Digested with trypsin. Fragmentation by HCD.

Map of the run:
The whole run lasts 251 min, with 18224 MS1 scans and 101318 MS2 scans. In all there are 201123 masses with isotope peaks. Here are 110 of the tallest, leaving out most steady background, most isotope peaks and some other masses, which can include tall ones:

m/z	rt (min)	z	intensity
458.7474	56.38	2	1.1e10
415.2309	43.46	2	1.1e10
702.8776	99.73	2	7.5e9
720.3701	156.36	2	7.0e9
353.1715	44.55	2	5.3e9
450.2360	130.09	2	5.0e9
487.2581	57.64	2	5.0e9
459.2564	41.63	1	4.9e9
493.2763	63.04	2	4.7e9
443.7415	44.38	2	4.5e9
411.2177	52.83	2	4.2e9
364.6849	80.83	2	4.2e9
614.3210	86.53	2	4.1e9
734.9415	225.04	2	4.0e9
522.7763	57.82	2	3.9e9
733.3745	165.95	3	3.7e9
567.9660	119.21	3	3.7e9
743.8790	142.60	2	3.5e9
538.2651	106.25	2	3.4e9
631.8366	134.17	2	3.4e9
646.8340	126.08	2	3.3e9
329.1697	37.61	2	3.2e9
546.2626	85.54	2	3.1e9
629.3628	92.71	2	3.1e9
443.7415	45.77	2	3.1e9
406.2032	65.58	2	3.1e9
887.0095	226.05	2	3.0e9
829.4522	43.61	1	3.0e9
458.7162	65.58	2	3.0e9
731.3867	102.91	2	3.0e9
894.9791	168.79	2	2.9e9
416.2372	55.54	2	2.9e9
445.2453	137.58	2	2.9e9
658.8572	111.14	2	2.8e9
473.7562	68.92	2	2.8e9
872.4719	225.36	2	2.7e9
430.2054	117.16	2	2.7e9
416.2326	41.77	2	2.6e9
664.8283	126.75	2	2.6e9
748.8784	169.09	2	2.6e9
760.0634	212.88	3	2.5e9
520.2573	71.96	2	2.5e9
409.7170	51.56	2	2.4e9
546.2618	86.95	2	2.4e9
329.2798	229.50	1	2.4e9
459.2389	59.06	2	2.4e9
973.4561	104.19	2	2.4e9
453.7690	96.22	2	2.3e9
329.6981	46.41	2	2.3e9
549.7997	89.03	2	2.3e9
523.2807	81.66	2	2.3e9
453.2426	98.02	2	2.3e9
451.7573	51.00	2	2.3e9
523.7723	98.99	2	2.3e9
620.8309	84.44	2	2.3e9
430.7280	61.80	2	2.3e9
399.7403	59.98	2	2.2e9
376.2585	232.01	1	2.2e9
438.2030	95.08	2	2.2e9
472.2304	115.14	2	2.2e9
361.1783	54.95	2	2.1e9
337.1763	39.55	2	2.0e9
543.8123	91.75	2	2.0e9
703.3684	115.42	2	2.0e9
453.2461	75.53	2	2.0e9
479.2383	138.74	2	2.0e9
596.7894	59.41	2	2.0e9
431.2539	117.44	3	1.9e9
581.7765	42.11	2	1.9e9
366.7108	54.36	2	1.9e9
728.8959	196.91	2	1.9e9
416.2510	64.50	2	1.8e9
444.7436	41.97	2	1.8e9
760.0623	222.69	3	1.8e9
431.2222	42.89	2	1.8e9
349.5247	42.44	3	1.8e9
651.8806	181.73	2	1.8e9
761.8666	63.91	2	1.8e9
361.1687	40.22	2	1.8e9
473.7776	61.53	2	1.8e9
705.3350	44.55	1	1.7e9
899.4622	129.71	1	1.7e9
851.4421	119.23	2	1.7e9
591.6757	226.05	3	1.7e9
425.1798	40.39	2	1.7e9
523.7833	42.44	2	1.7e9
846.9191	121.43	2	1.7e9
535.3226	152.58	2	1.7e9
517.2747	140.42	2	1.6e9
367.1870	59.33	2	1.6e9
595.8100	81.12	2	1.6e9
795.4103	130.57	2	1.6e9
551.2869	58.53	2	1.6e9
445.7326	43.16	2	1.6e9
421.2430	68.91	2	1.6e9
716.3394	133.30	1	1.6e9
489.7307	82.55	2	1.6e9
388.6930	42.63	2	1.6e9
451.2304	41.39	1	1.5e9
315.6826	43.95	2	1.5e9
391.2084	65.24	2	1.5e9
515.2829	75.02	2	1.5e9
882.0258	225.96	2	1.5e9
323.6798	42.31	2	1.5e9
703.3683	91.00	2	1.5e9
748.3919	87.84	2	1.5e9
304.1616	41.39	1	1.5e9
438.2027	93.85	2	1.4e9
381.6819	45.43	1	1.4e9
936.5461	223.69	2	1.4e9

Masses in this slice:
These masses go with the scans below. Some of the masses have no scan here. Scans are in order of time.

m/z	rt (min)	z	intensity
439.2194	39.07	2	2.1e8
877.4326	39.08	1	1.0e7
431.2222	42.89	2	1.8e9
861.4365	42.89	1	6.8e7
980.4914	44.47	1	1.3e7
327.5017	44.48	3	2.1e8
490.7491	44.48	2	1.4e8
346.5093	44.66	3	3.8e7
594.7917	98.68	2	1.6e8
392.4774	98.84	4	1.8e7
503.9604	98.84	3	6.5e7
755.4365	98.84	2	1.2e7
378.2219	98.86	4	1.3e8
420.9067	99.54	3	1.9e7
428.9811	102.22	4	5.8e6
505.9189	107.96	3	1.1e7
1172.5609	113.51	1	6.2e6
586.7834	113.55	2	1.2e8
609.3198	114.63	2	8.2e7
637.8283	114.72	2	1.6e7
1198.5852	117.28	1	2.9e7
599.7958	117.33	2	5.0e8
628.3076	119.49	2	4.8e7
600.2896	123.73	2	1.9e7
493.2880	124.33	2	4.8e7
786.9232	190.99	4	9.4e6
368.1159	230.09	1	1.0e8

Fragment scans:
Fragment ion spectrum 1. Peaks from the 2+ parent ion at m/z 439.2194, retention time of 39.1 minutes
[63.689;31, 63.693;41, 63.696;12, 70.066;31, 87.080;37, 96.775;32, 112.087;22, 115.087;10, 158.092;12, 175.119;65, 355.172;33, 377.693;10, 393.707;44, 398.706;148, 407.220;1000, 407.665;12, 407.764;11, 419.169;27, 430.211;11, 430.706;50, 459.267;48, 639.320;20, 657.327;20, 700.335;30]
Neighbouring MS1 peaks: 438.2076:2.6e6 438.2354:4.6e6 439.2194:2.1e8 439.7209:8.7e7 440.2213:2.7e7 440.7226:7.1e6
Peptide: RM[Oxidation]DAVNR (0.90)
Fragment annotation: {"y1": 175.119, "y4": 459.267, "b3": 419.169, "y1-NH3": 158.092, "y6-CH4SO": 657.327, "b3-CH4SO": 355.172, "b6-CH4SO": 639.320, "precursor-CH4SO++": 407.220, "precursor-H2O++": 430.211, "precursor-NH3++": 430.706, "imm(R-NH3)": 112.087}

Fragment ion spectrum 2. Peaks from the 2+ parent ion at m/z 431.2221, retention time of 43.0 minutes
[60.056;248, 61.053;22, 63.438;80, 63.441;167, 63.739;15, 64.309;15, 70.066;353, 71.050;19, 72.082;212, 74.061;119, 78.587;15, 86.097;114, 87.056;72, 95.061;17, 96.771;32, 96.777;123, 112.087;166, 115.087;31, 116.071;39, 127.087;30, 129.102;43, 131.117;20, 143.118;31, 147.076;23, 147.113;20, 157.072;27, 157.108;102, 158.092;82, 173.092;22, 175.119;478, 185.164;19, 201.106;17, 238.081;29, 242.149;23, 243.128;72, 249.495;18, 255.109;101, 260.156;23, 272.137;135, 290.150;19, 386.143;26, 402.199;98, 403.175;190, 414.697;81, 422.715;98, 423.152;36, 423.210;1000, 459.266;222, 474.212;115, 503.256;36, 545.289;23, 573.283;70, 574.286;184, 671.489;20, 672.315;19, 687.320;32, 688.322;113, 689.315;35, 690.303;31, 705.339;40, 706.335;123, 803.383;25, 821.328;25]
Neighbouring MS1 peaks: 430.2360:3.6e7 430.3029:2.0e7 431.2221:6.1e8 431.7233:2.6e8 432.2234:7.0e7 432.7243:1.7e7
Relative to scan 1, the neutral mass is about 15.99 Da lighter. Shared peaks include that scan's y1 and y4. Shifted by that mass: that scan's b3 to 403.175.
Peptide: RMDAVNR (0.99)
Fragment annotation: {"y1": 175.119, "y4": 459.266, "y5": 574.286, "y6": 705.339, "b3": 403.175, "b4": 474.212, "b5": 573.283, "b6": 687.320, "y1-H2O": 157.108, "y1-NH3": 158.092, "y2-NH3": 272.137, "y6-NH3": 688.322, "b3-NH3": 386.143, "a2": 260.156, "a5": 545.289, "precursor-NH3++": 422.715, "imm(V)": 72.082, "imm(N)": 87.056, "imm(R-NH3)": 112.087}

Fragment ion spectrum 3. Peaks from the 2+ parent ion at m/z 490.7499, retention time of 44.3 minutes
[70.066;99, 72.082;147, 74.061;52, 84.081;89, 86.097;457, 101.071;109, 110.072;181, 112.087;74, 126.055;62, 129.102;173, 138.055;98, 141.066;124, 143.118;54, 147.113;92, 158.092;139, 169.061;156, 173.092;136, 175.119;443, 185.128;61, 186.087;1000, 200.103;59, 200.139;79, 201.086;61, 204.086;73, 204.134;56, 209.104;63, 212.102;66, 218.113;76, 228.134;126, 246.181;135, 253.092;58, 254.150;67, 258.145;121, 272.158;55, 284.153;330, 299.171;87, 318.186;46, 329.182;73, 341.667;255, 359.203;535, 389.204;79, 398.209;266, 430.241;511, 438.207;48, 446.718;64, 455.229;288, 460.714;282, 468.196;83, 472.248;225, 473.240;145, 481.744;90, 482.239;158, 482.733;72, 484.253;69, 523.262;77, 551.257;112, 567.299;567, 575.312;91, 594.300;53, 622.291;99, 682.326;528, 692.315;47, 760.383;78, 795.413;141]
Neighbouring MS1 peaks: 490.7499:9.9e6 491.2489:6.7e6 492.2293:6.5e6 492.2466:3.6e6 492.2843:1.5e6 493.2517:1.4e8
Peptide: ANIDHAPSR (0.99)
Fragment annotation: {"y1": 175.119, "y3": 359.203, "y4": 430.241, "y5": 567.299, "y5++": 284.153, "y6": 682.326, "y6++": 341.667, "y7": 795.413, "y7++": 398.209, "y8++": 455.229, "b2": 186.087, "b3": 299.171, "b5": 551.257, "b6": 622.291, "y7-H2O++": 389.204, "y8-NH3++": 446.718, "b2-NH3": 169.061, "a2": 158.092, "a5": 523.262, "a6": 594.300, "precursor-H2O++": 481.744, "precursor-NH3++": 482.239, "internal-NI-CO": 200.139, "internal-HA": 209.104, "internal-NI": 228.134, "internal-DH": 253.092, "imm(P)": 70.066, "imm(L/I)": 86.097, "imm(H)": 110.072, "imm(R-NH3)": 112.087}

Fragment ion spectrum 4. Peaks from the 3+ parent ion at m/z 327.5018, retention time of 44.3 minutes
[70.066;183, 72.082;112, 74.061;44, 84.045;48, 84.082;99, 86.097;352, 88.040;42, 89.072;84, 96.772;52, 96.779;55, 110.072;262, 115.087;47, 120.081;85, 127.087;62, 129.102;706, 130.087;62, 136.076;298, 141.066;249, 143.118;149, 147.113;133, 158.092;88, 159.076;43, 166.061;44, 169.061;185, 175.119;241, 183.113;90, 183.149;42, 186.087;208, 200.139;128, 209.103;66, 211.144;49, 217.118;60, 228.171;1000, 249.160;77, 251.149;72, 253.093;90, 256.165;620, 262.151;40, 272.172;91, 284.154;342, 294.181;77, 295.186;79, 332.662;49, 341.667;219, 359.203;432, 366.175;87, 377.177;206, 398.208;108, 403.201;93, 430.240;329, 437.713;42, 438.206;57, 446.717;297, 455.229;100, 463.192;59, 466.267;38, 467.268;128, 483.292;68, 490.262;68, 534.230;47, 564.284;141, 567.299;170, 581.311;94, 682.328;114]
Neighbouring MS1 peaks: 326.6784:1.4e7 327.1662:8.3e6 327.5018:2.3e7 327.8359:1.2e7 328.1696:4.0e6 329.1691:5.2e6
The same neutral mass as scan 3, at another charge and at about the same time. Shared peaks include that scan's y3, y4, y5, y5++, y6, y6++, y7++ and y8++.
Peptide: ANIDHAPSR (0.99)
Fragment annotation: {"y1": 175.119, "y2": 262.151, "y3": 359.203, "y4": 430.240, "y5": 567.299, "y5++": 284.154, "y6": 682.328, "y6++": 341.667, "y7++": 398.208, "y8++": 455.229, "b2": 186.087, "y6-H2O++": 332.662, "y8-NH3++": 446.717, "b2-NH3": 169.061, "b5-NH3": 534.230, "a2": 158.092, "internal-IDH": 366.175, "imm(P)": 70.066, "imm(L/I)": 86.097, "imm(D)": 88.040, "imm(H)": 110.072}

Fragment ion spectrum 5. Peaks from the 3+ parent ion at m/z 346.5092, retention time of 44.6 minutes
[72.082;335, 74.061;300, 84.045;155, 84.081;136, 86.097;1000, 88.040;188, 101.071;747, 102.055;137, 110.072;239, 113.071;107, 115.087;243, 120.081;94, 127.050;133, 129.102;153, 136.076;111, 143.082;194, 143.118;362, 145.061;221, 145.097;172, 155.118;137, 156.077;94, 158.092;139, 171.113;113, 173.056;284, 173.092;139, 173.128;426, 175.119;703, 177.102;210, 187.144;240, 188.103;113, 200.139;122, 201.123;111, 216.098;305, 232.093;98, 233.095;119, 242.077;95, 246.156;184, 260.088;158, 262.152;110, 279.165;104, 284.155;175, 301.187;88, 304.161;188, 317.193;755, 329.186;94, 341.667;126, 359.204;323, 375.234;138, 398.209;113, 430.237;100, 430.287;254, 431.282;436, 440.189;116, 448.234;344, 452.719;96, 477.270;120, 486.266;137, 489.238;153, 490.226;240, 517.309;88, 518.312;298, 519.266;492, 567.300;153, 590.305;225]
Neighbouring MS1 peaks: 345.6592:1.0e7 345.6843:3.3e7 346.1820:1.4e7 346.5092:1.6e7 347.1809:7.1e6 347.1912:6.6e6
Against scan 3, the neutral mass is about 57.02 Da heavier. Shared peaks include scan 3's y1, y3, y4, y5, y5++, y6++ and y7++.
Peptide: [Carbamidomethyl]-ANIDHAPSR (0.75)
Fragment annotation: {"y1": 175.119, "y2": 262.152, "y3": 359.204, "y4": 430.237, "y5": 567.300, "y5++": 284.155, "y6++": 341.667, "y7++": 398.209, "y1-NH3": 158.092, "a1": 101.071, "imm(L/I)": 86.097, "imm(D)": 88.040, "imm(H)": 110.072}

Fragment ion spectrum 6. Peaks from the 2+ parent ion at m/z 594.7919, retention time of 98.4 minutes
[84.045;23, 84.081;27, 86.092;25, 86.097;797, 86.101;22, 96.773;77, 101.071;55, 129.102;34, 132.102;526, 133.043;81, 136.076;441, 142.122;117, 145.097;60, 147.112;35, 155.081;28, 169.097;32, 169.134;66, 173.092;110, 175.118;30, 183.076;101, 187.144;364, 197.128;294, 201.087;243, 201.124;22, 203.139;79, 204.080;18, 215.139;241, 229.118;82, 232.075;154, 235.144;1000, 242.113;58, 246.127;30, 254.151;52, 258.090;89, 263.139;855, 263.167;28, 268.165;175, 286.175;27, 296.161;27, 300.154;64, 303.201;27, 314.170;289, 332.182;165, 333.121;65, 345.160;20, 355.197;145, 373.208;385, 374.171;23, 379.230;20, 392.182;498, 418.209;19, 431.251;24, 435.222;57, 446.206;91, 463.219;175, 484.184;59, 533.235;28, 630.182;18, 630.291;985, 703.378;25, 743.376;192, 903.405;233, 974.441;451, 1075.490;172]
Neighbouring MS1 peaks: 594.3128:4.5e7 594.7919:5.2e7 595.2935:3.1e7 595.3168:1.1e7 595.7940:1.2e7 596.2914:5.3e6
Peptide: no peptide assigned

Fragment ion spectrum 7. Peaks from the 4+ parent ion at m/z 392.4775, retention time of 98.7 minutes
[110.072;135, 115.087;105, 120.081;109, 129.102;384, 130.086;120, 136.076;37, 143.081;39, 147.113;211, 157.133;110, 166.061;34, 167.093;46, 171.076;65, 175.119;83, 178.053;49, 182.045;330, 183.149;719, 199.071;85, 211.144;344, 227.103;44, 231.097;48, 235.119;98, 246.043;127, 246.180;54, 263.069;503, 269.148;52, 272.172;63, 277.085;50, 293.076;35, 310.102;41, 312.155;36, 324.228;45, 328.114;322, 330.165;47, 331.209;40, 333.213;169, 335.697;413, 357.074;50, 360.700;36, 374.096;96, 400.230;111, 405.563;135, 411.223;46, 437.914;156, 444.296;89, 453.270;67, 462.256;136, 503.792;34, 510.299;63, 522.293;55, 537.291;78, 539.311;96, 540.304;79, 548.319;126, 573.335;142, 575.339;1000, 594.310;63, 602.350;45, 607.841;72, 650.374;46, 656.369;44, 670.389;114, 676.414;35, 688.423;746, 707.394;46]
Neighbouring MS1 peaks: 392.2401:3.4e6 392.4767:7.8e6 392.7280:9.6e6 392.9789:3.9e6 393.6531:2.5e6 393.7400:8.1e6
Peptide: AALPHASIVLH[Carbamidomethyl]QPR (0.50)
Fragment annotation: {"y1": 175.119, "y2": 272.172, "y3": 400.230, "y4": 594.310, "y5": 707.394, "y8++": 503.792, "y9++": 539.311, "y10++": 607.841, "y10+++": 405.563, "y11++": 656.369, "y11+++": 437.914, "b2": 143.081, "a2": 115.087, "imm(H)": 110.072}

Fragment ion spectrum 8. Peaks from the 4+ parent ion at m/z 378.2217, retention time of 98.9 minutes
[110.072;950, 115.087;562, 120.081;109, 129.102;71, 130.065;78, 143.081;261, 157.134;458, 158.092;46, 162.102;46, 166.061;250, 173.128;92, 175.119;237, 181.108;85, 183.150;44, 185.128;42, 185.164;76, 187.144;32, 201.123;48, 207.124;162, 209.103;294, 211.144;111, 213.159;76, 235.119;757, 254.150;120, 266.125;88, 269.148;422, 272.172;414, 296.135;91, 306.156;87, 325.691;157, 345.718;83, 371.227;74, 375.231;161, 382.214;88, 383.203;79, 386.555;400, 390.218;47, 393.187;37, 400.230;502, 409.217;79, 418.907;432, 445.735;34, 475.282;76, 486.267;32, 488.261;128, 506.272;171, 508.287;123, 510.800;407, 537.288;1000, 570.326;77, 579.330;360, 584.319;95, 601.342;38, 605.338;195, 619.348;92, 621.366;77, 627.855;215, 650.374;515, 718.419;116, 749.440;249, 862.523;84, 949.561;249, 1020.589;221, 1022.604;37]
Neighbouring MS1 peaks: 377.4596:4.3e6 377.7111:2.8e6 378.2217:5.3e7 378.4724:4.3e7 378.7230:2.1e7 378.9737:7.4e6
Peptide: AALPHASIVLHQPR (0.99)
Fragment annotation: {"y1": 175.119, "y2": 272.172, "y3": 400.230, "y4": 537.288, "y4++": 269.148, "y5": 650.374, "y5++": 325.691, "y6": 749.440, "y7": 862.523, "y8": 949.561, "y8++": 475.282, "y9": 1020.589, "y9++": 510.800, "y10++": 579.330, "y10+++": 386.555, "y11++": 627.855, "y11+++": 418.907, "b2": 143.081, "y1-NH3": 158.092, "y3-NH3": 383.203, "y10-H2O++": 570.326, "y11-NH3++": 619.348, "a2": 115.087, "internal-AL-CO": 157.134, "internal-SI-CO": 173.128, "internal-HA-CO": 181.108, "internal-LP-CO": 183.150, "internal-AL": 185.128, "internal-IV-CO": 185.164, "internal-SI": 201.123, "internal-PH-CO": 207.124, "internal-HA": 209.103, "internal-LP": 211.144, "internal-IV": 213.159, "internal-PH": 235.119, "internal-HQ": 266.125, "internal-HAS": 296.135, "internal-PHA": 306.156, "internal-ASIV": 371.227, "internal-PHAS": 393.187, "internal-HASI": 409.217, "internal-PHASI": 506.272, "internal-PHASIV": 605.338, "imm(H)": 110.072}

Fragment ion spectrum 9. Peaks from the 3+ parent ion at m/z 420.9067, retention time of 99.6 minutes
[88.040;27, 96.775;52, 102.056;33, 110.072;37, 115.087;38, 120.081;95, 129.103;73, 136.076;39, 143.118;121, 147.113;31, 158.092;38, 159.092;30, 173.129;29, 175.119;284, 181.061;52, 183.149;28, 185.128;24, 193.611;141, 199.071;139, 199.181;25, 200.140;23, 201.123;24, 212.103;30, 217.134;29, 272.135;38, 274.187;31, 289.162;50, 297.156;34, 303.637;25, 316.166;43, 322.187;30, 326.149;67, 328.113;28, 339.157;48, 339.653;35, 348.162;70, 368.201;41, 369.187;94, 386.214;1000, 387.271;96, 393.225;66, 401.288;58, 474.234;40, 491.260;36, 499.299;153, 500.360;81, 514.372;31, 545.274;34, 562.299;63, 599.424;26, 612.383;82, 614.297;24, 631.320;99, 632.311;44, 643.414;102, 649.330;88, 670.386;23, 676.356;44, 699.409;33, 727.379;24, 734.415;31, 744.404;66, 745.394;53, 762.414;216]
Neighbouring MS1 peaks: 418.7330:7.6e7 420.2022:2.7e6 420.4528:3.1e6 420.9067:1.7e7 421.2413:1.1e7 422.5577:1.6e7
Peptide: KTFNASLIPNR (0.99)
Fragment annotation: {"y1": 175.119, "y2": 289.162, "y3": 386.214, "y3++": 193.611, "y4": 499.299, "y5": 612.383, "y6": 699.409, "b4": 491.260, "b5": 562.299, "b6": 649.330, "b7": 762.414, "y1-NH3": 158.092, "y2-NH3": 272.135, "y3-H2O": 368.201, "y3-NH3": 369.187, "b4-NH3": 474.234, "b5-NH3": 545.274, "b6-H2O": 631.320, "b6-H2O++": 316.166, "b7-H2O": 744.404, "b7-NH3": 745.394, "a7": 734.415, "internal-SL-CO": 173.129, "internal-SL": 201.123, "internal-PN": 212.103, "imm(F)": 120.081}

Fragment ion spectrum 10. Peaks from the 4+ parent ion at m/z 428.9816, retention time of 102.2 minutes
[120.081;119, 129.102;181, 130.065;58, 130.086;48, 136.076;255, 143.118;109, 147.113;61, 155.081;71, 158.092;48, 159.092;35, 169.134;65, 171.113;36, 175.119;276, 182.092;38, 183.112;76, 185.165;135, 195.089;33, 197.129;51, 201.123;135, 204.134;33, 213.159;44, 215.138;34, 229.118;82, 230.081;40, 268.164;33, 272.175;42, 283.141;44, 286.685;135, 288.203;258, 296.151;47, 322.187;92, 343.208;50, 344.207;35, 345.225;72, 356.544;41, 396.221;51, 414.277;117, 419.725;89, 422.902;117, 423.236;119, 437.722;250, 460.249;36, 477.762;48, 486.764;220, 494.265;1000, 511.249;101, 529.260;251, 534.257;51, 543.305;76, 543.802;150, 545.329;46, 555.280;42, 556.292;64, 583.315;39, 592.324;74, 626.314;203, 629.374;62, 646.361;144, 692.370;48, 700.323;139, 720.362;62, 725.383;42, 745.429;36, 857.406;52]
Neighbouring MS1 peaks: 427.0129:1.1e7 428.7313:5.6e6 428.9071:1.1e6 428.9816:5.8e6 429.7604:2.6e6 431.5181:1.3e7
Peptide: DGKLDPVIGRDEEIR picked at isotope +1 (0.90)
Fragment annotation: {"y1": 175.119, "y2": 288.203, "y7++": 437.722, "y8++": 494.265, "y9++": 543.802, "y10++": 592.324, "b5": 529.260, "b6": 626.314, "b7": 725.383, "y1-NH3": 158.092, "y7-NH3": 857.406, "y10-H2O++": 583.315, "b3-H2O": 283.141, "b4-H2O": 396.221, "b5-H2O": 511.249, "internal-IG-CO": 143.118, "internal-PV-CO": 169.134, "internal-IG": 171.113, "internal-VI-CO": 185.165, "internal-PV": 197.129, "internal-LD-CO": 201.123, "internal-VI": 213.159, "internal-LD": 229.118}

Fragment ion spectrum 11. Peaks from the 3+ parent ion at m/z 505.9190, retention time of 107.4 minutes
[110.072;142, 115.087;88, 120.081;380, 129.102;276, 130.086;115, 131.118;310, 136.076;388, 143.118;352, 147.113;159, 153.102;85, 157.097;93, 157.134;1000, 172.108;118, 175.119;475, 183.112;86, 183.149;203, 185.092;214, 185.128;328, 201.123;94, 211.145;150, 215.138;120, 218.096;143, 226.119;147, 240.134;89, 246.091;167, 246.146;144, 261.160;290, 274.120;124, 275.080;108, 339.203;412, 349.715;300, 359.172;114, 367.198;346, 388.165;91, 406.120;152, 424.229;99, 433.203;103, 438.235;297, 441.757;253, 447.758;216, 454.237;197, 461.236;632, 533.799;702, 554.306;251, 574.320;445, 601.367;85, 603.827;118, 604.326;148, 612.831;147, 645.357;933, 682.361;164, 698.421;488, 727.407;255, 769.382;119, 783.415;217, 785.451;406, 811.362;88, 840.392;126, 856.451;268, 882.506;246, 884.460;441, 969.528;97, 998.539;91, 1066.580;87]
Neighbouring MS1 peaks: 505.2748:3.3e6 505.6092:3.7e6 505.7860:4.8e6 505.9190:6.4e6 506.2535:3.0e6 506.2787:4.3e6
Peptide: LC[Carbamidomethyl]NMITTQELHR (0.90)
Fragment annotation: {"y1": 175.119, "y4": 554.306, "y5": 682.361, "y6": 783.415, "y7": 884.460, "b2": 274.120, "b3": 388.165, "imm(H)": 110.072}

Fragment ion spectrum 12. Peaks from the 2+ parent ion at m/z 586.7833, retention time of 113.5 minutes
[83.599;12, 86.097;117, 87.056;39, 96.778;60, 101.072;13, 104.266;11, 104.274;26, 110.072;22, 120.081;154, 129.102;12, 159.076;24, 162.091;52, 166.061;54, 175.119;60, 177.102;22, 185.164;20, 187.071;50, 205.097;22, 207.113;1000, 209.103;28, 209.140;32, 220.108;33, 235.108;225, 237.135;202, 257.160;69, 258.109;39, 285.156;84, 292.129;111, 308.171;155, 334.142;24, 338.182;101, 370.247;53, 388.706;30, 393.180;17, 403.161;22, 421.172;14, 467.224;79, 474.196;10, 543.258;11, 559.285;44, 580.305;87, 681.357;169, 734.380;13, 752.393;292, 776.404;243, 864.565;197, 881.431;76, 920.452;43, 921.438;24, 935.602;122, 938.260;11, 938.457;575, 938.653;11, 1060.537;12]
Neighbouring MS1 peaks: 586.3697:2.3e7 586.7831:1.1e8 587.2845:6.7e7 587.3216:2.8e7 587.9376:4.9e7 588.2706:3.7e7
Peptide: SFGEATIEYR (0.99)
Fragment annotation: {"y1": 175.119, "y2": 338.182, "y3": 467.224, "y4": 580.305, "y5": 681.357, "y6": 752.393, "y7": 881.431, "y8": 938.457, "b2": 235.108, "b3": 292.129, "b4": 421.172, "y6-H2O": 734.380, "y8-H2O": 920.452, "y8-NH3": 921.438, "b4-H2O": 403.161, "b5-H2O": 474.196, "a2": 207.113, "internal-GE-CO": 159.076, "internal-FG-CO": 177.102, "internal-GE": 187.071, "internal-FG": 205.097, "internal-GEA": 258.109, "internal-FGE": 334.142, "imm(L/I)": 86.097, "imm(F)": 120.081}

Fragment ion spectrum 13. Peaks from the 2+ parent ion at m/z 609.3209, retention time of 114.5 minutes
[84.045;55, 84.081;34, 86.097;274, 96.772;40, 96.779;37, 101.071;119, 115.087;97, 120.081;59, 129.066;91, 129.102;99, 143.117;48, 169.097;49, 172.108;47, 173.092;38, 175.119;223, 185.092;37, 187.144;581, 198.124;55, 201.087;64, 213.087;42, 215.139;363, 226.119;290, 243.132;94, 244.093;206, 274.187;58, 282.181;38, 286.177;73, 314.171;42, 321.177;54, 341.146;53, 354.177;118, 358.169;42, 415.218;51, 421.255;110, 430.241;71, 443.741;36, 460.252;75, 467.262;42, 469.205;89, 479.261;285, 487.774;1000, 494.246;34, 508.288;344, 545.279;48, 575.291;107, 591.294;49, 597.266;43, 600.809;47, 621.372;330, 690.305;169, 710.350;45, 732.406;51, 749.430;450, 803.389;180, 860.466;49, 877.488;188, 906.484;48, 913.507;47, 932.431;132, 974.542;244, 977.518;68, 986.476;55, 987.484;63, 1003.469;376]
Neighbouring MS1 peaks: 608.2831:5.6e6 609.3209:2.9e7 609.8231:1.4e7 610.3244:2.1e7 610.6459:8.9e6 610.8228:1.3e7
Peptide: AGDPQQLSFVR (0.99)
Fragment annotation: {"y1": 175.119, "y2": 274.187, "y3": 421.255, "y4": 508.288, "y5": 621.372, "y6": 749.430, "y7": 877.488, "y8": 974.542, "y8++": 487.774, "b2": 129.066, "b3": 244.093, "b4": 341.146, "b5": 469.205, "b6": 597.266, "b7": 710.350, "y6-NH3": 732.406, "y7-NH3": 860.466, "y7-H2O++": 430.241, "y8-NH3++": 479.261, "a2": 101.071, "precursor-NH3++": 600.809, "internal-DP-CO": 185.092, "internal-PQ-CO": 198.124, "internal-DP": 213.087, "internal-PQ": 226.119, "internal-PQQ": 354.177, "internal-PQQL": 467.262, "imm(Q-NH3)": 84.045, "imm(L/I)": 86.097, "imm(F)": 120.081}

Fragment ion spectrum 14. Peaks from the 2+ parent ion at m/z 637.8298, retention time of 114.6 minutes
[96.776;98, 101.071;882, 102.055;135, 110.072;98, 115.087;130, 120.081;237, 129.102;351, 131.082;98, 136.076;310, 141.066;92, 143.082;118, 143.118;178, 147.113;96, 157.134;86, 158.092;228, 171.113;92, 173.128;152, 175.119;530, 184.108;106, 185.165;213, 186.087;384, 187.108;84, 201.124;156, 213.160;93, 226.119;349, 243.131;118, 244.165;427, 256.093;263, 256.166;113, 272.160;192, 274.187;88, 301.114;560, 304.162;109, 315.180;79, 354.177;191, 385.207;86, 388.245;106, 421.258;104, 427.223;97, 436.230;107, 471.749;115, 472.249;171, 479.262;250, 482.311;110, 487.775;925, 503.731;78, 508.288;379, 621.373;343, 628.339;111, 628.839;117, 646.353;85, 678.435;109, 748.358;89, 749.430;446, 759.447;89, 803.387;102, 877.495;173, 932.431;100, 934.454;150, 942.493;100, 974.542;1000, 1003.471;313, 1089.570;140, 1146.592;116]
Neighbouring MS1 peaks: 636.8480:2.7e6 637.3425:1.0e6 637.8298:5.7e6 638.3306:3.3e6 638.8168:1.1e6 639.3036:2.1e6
Against scan 13, the neutral mass is about 57.02 Da heavier. The peaks in common include that scan's y2, y3, y4, y5, y6, y7, y8 and y8++. Shifted by that mass: that scan's b2 to 186.087, b3 to 301.114.
Peptide: [Carbamidomethyl]-AGDPQQLSFVR (0.85)
Fragment annotation: {"y1": 175.119, "y2": 274.187, "y3": 421.258, "y4": 508.288, "y5": 621.373, "y6": 749.430, "y7": 877.495, "y8": 974.542, "y8++": 487.775, "y9": 1089.570, "y10": 1146.592, "b2": 186.087, "b3": 301.114, "y8-NH3++": 479.262, "a1": 101.071, "a2": 158.092, "internal-LS-CO": 173.128, "internal-LS": 201.124, "internal-PQ": 226.119, "internal-PQQ": 354.177, "imm(F)": 120.081}

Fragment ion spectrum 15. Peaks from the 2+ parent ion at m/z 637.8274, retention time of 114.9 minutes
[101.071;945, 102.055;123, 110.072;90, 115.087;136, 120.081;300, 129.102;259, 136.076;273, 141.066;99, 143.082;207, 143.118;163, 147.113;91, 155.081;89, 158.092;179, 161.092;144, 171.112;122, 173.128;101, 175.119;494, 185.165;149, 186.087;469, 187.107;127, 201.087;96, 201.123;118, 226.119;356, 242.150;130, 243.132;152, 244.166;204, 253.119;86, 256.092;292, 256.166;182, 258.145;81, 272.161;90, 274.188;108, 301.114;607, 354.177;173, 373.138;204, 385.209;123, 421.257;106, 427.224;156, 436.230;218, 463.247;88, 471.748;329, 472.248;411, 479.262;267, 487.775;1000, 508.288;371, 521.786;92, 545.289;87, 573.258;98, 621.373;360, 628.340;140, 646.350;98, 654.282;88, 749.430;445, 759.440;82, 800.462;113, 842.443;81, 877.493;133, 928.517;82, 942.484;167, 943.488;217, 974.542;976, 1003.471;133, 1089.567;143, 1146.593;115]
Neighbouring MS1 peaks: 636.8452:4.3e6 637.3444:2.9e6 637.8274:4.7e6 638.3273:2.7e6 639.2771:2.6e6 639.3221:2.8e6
The same precursor as scan 14 and at about the same time. Recurring here: scan 14's y4, y5, y6, y7, y8, y8++, y9 and y10.
Peptide: [Carbamidomethyl]-AGDPQQLSFVR (0.85)
Fragment annotation: {"y1": 175.119, "y2": 274.188, "y3": 421.257, "y4": 508.288, "y5": 621.373, "y6": 749.430, "y7": 877.493, "y8": 974.542, "y8++": 487.775, "y9": 1089.567, "y9++": 545.289, "y10": 1146.593, "b2": 186.087, "b3": 301.114, "b6": 654.282, "y8-NH3++": 479.262, "a1": 101.071, "a2": 158.092, "internal-LS-CO": 173.128, "internal-LS": 201.123, "internal-PQ": 226.119, "internal-QL": 242.150, "internal-PQQ": 354.177, "imm(F)": 120.081}

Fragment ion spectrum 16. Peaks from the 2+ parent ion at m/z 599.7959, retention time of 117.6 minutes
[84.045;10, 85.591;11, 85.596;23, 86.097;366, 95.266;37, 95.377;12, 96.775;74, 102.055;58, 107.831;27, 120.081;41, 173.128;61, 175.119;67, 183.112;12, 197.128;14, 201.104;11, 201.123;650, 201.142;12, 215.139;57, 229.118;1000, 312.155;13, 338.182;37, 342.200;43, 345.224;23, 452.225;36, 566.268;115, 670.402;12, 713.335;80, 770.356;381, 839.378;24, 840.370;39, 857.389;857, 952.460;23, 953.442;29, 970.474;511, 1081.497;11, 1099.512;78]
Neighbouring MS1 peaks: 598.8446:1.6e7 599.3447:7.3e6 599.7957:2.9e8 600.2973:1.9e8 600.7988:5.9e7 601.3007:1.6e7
Peptide: VEISGFNNYR (0.99)
Fragment annotation: {"y1": 175.119, "y2": 338.182, "y3": 452.225, "y4": 566.268, "y5": 713.335, "y6": 770.356, "y7": 857.389, "y8": 970.474, "y9": 1099.512, "b2": 229.118, "b3": 342.200, "y7-H2O": 839.378, "y7-NH3": 840.370, "y8-H2O": 952.460, "y8-NH3": 953.442, "y9-H2O": 1081.497, "a2": 201.123, "imm(E-H2O)": 84.045, "imm(L/I)": 86.097, "imm(E)": 102.055, "imm(F)": 120.081}

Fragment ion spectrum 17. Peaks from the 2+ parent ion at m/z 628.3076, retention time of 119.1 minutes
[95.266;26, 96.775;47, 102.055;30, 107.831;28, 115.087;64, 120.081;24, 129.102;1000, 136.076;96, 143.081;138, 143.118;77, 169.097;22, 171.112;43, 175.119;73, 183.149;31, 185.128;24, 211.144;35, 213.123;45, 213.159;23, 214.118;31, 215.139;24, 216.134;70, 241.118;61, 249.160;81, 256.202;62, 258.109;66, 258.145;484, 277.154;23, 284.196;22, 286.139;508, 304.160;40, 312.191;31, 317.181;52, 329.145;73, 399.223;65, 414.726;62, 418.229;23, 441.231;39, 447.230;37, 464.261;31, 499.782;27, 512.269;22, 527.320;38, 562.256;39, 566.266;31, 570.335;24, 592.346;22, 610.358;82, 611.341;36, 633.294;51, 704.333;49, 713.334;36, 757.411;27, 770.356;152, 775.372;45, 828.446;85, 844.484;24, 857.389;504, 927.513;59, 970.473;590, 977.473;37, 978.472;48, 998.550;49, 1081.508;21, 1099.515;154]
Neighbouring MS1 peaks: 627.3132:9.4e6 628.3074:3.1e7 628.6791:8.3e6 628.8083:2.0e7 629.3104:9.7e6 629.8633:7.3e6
Compared with scan 16, the neutral mass is about 57.02 Da heavier. The peaks in common include scan 16's y1, y4, y5, y6, y7, y8 and y9. Shifted by that mass: scan 16's b2 to 286.139, b3 to 399.223.
Peptide: [Carbamidomethyl]-VEISGFNNYR (0.85)
Fragment annotation: {"y1": 175.119, "y4": 566.266, "y5": 713.334, "y6": 770.356, "y7": 857.389, "y8": 970.473, "y9": 1099.515, "b2": 286.139, "b3": 399.223, "a1": 129.102, "a2": 258.145, "imm(E)": 102.055, "imm(F)": 120.081, "imm(Y)": 136.076}

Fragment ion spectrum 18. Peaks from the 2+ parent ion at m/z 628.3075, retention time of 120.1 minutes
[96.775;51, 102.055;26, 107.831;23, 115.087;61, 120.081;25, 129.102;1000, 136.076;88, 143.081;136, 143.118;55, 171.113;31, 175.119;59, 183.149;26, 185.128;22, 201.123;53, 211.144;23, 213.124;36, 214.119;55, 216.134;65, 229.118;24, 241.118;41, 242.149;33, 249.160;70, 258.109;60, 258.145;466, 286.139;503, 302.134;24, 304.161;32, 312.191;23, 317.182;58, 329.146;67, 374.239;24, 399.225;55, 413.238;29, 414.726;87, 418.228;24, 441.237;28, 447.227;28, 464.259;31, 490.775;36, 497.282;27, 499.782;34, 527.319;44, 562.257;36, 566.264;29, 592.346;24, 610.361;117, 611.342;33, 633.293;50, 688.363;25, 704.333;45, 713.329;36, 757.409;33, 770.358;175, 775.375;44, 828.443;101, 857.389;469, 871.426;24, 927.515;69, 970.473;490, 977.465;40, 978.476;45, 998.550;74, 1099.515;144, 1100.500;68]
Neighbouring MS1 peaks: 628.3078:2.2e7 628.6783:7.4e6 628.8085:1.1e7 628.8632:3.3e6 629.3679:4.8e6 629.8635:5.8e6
Same precursor as scan 17. Shared peaks include that scan's b3, y1, y4, y5, y6, y7, y8 and y9.
Peptide: [Carbamidomethyl]-VEISGFNNYR (0.85)
Fragment annotation: {"y1": 175.119, "y4": 566.264, "y5": 713.329, "y6": 770.358, "y7": 857.389, "y8": 970.473, "y9": 1099.515, "b2": 286.139, "b3": 399.225, "a1": 129.102, "a2": 258.145, "internal-IS": 201.123, "imm(E)": 102.055, "imm(F)": 120.081, "imm(Y)": 136.076}

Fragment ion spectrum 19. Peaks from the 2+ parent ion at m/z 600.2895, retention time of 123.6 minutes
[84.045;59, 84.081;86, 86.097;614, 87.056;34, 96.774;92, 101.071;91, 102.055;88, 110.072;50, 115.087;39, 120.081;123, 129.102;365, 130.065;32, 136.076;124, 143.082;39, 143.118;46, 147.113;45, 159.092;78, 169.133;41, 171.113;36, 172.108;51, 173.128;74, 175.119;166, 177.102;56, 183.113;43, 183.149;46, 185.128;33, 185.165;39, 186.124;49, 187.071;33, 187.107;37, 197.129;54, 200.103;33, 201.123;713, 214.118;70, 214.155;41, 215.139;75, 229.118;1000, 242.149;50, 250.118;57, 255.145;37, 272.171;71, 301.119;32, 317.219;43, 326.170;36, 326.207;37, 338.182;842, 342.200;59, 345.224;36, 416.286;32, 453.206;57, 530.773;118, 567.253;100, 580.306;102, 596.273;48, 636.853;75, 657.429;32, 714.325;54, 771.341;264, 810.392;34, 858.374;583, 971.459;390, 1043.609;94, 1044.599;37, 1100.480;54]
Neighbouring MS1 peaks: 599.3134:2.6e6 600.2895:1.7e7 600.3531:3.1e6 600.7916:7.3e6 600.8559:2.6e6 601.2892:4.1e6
Compared with scan 16, this peptide measures about 0.99 Da heavier. Shared peaks include scan 16's b2, b3, y1 and y2. Moved by the same mass: that scan's y3 to 453.206, y4 to 567.253, y5 to 714.325, y6 to 771.341, y7 to 858.374.
Peptide: VEISGFNN[Deamidated]YR (0.98)
Fragment annotation: {"y1": 175.119, "y2": 338.182, "y3": 453.206, "y4": 567.253, "y5": 714.325, "y6": 771.341, "y7": 858.374, "y8": 971.459, "b2": 229.118, "b3": 342.200, "a2": 201.123, "imm(E-H2O)": 84.045, "imm(L/I)": 86.097, "imm(N)": 87.056, "imm(E)": 102.055, "imm(F)": 120.081, "imm(Y)": 136.076}

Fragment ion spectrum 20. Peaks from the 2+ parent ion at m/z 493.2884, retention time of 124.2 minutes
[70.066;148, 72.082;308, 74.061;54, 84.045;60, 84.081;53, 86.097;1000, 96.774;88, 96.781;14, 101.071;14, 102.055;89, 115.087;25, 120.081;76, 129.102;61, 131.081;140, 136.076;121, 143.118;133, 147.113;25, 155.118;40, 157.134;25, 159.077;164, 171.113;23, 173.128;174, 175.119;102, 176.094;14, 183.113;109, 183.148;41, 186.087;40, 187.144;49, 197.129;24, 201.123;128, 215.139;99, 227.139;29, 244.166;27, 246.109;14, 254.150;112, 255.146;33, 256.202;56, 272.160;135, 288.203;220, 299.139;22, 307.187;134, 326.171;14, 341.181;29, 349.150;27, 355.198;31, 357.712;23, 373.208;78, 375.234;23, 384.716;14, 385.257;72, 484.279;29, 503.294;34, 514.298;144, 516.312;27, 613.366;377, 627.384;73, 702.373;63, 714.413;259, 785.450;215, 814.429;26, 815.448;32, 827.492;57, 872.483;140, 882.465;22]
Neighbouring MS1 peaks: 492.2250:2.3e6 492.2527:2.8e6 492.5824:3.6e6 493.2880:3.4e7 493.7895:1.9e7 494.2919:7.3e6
Peptide: LSASLELPR (0.99)
Fragment annotation: {"y1": 175.119, "y3": 385.257, "y4": 514.298, "y5": 627.384, "y6++": 357.712, "y7": 785.450, "y8": 872.483, "b2": 201.123, "b3": 272.160, "b7": 714.413, "y2-NH3": 255.146, "y7-NH3++": 384.716, "b2-H2O": 183.113, "b3-H2O": 254.150, "b4-H2O": 341.181, "a2": 173.128, "a3": 244.166, "precursor-H2O++": 484.279, "internal-SA-CO": 131.081, "internal-SA": 159.077, "internal-SAS": 246.109, "imm(P)": 70.066, "imm(E-H2O)": 84.045, "imm(L/I)": 86.097, "imm(E)": 102.055}

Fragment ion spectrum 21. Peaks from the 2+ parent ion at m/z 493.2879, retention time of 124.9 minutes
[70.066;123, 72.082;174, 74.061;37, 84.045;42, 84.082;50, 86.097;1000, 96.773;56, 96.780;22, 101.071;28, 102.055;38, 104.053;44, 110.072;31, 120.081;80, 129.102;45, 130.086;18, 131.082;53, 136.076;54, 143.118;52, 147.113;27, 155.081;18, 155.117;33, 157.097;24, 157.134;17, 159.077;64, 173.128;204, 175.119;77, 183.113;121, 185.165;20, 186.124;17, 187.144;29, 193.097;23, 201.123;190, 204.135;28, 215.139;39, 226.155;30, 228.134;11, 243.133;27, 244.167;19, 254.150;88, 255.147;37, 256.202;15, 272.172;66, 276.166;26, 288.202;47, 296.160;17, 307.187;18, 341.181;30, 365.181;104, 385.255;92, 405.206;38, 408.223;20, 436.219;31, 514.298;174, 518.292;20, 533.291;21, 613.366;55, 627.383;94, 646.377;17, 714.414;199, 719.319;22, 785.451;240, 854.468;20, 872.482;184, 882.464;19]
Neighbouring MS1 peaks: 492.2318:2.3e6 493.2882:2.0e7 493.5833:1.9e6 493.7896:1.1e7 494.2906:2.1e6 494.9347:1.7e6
Same precursor as scan 20. The peaks in common include scan 20's b2, y1, y3, y4, y5, y7 and y8.
Peptide: LSASLELPR (0.99)
Fragment annotation: {"y1": 175.119, "y2": 272.172, "y3": 385.255, "y4": 514.298, "y5": 627.383, "y7": 785.451, "y8": 872.482, "b2": 201.123, "y2-NH3": 255.147, "y8-H2O": 854.468, "b2-H2O": 183.113, "b3-H2O": 254.150, "b4-H2O": 341.181, "a2": 173.128, "a3": 244.167, "internal-SA-CO": 131.082, "internal-SA": 159.077, "internal-LE-CO": 215.139, "internal-LE": 243.133, "imm(P)": 70.066, "imm(E-H2O)": 84.045, "imm(L/I)": 86.097, "imm(E)": 102.055}

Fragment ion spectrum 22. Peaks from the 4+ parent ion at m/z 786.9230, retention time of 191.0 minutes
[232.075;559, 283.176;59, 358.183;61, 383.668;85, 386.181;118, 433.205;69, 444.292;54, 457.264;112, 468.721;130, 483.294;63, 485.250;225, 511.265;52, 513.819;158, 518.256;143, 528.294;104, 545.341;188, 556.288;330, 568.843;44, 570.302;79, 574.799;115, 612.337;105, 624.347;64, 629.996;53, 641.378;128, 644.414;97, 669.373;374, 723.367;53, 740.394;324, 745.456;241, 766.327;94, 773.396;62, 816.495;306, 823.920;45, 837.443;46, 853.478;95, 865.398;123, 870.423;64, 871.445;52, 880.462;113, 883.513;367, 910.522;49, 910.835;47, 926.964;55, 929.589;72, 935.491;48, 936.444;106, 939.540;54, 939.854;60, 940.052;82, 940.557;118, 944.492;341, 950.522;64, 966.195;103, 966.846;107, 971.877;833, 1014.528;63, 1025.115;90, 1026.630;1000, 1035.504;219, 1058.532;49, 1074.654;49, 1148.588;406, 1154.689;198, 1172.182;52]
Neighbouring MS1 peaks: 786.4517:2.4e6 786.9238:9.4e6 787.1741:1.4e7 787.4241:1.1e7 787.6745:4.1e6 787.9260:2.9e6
Peptide: AC[Carbamidomethyl]PSC[Carbamidomethyl]GGLGHVAVLPGKDTLQPLATVSGLVR[Methyl] (0.30)
Fragment annotation: {"y5": 545.341, "y6": 644.414, "y7": 745.456, "y8": 816.495, "y9": 929.589, "y10": 1026.630, "y10++": 513.819, "y11": 1154.689, "y17++": 883.513, "y18++": 940.052, "y20++": 1025.115, "y29+++": 971.877, "b2": 232.075, "y11-H2O++": 568.843, "internal-PGK": 283.176, "internal-PGKDTL": 612.337, "y18++ isotope": 940.557}

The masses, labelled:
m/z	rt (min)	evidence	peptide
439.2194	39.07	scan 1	RM[Oxidation]DAVNR
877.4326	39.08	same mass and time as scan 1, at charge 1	RM[Oxidation]DAVNR
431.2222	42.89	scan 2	RMDAVNR
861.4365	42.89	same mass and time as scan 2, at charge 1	RMDAVNR
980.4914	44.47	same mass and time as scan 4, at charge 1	ANIDHAPSR
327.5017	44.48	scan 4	ANIDHAPSR
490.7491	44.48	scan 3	ANIDHAPSR
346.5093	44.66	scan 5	[Carbamidomethyl]-ANIDHAPSR (uncertain)
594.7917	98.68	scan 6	unknown
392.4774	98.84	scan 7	AALPHASIVLH[Carbamidomethyl]QPR (uncertain)
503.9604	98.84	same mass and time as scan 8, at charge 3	AALPHASIVLHQPR
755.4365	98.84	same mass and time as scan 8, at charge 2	AALPHASIVLHQPR
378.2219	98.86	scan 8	AALPHASIVLHQPR
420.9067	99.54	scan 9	KTFNASLIPNR
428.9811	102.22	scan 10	DGKLDPVIGRDEEIR picked at isotope +1
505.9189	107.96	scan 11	LC[Carbamidomethyl]NMITTQELHR
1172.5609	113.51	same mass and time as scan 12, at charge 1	SFGEATIEYR
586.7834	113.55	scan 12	SFGEATIEYR
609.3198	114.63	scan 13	AGDPQQLSFVR
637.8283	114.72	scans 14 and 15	[Carbamidomethyl]-AGDPQQLSFVR
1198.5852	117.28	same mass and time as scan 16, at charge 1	VEISGFNNYR
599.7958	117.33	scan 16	VEISGFNNYR
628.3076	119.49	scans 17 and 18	[Carbamidomethyl]-VEISGFNNYR
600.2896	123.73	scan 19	VEISGFNN[Deamidated]YR
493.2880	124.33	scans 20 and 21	LSASLELPR
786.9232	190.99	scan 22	AC[Carbamidomethyl]PSC[Carbamidomethyl]GGLGHVAVLPGKDTLQPLATVSGLVR[Methyl] (only a guess)
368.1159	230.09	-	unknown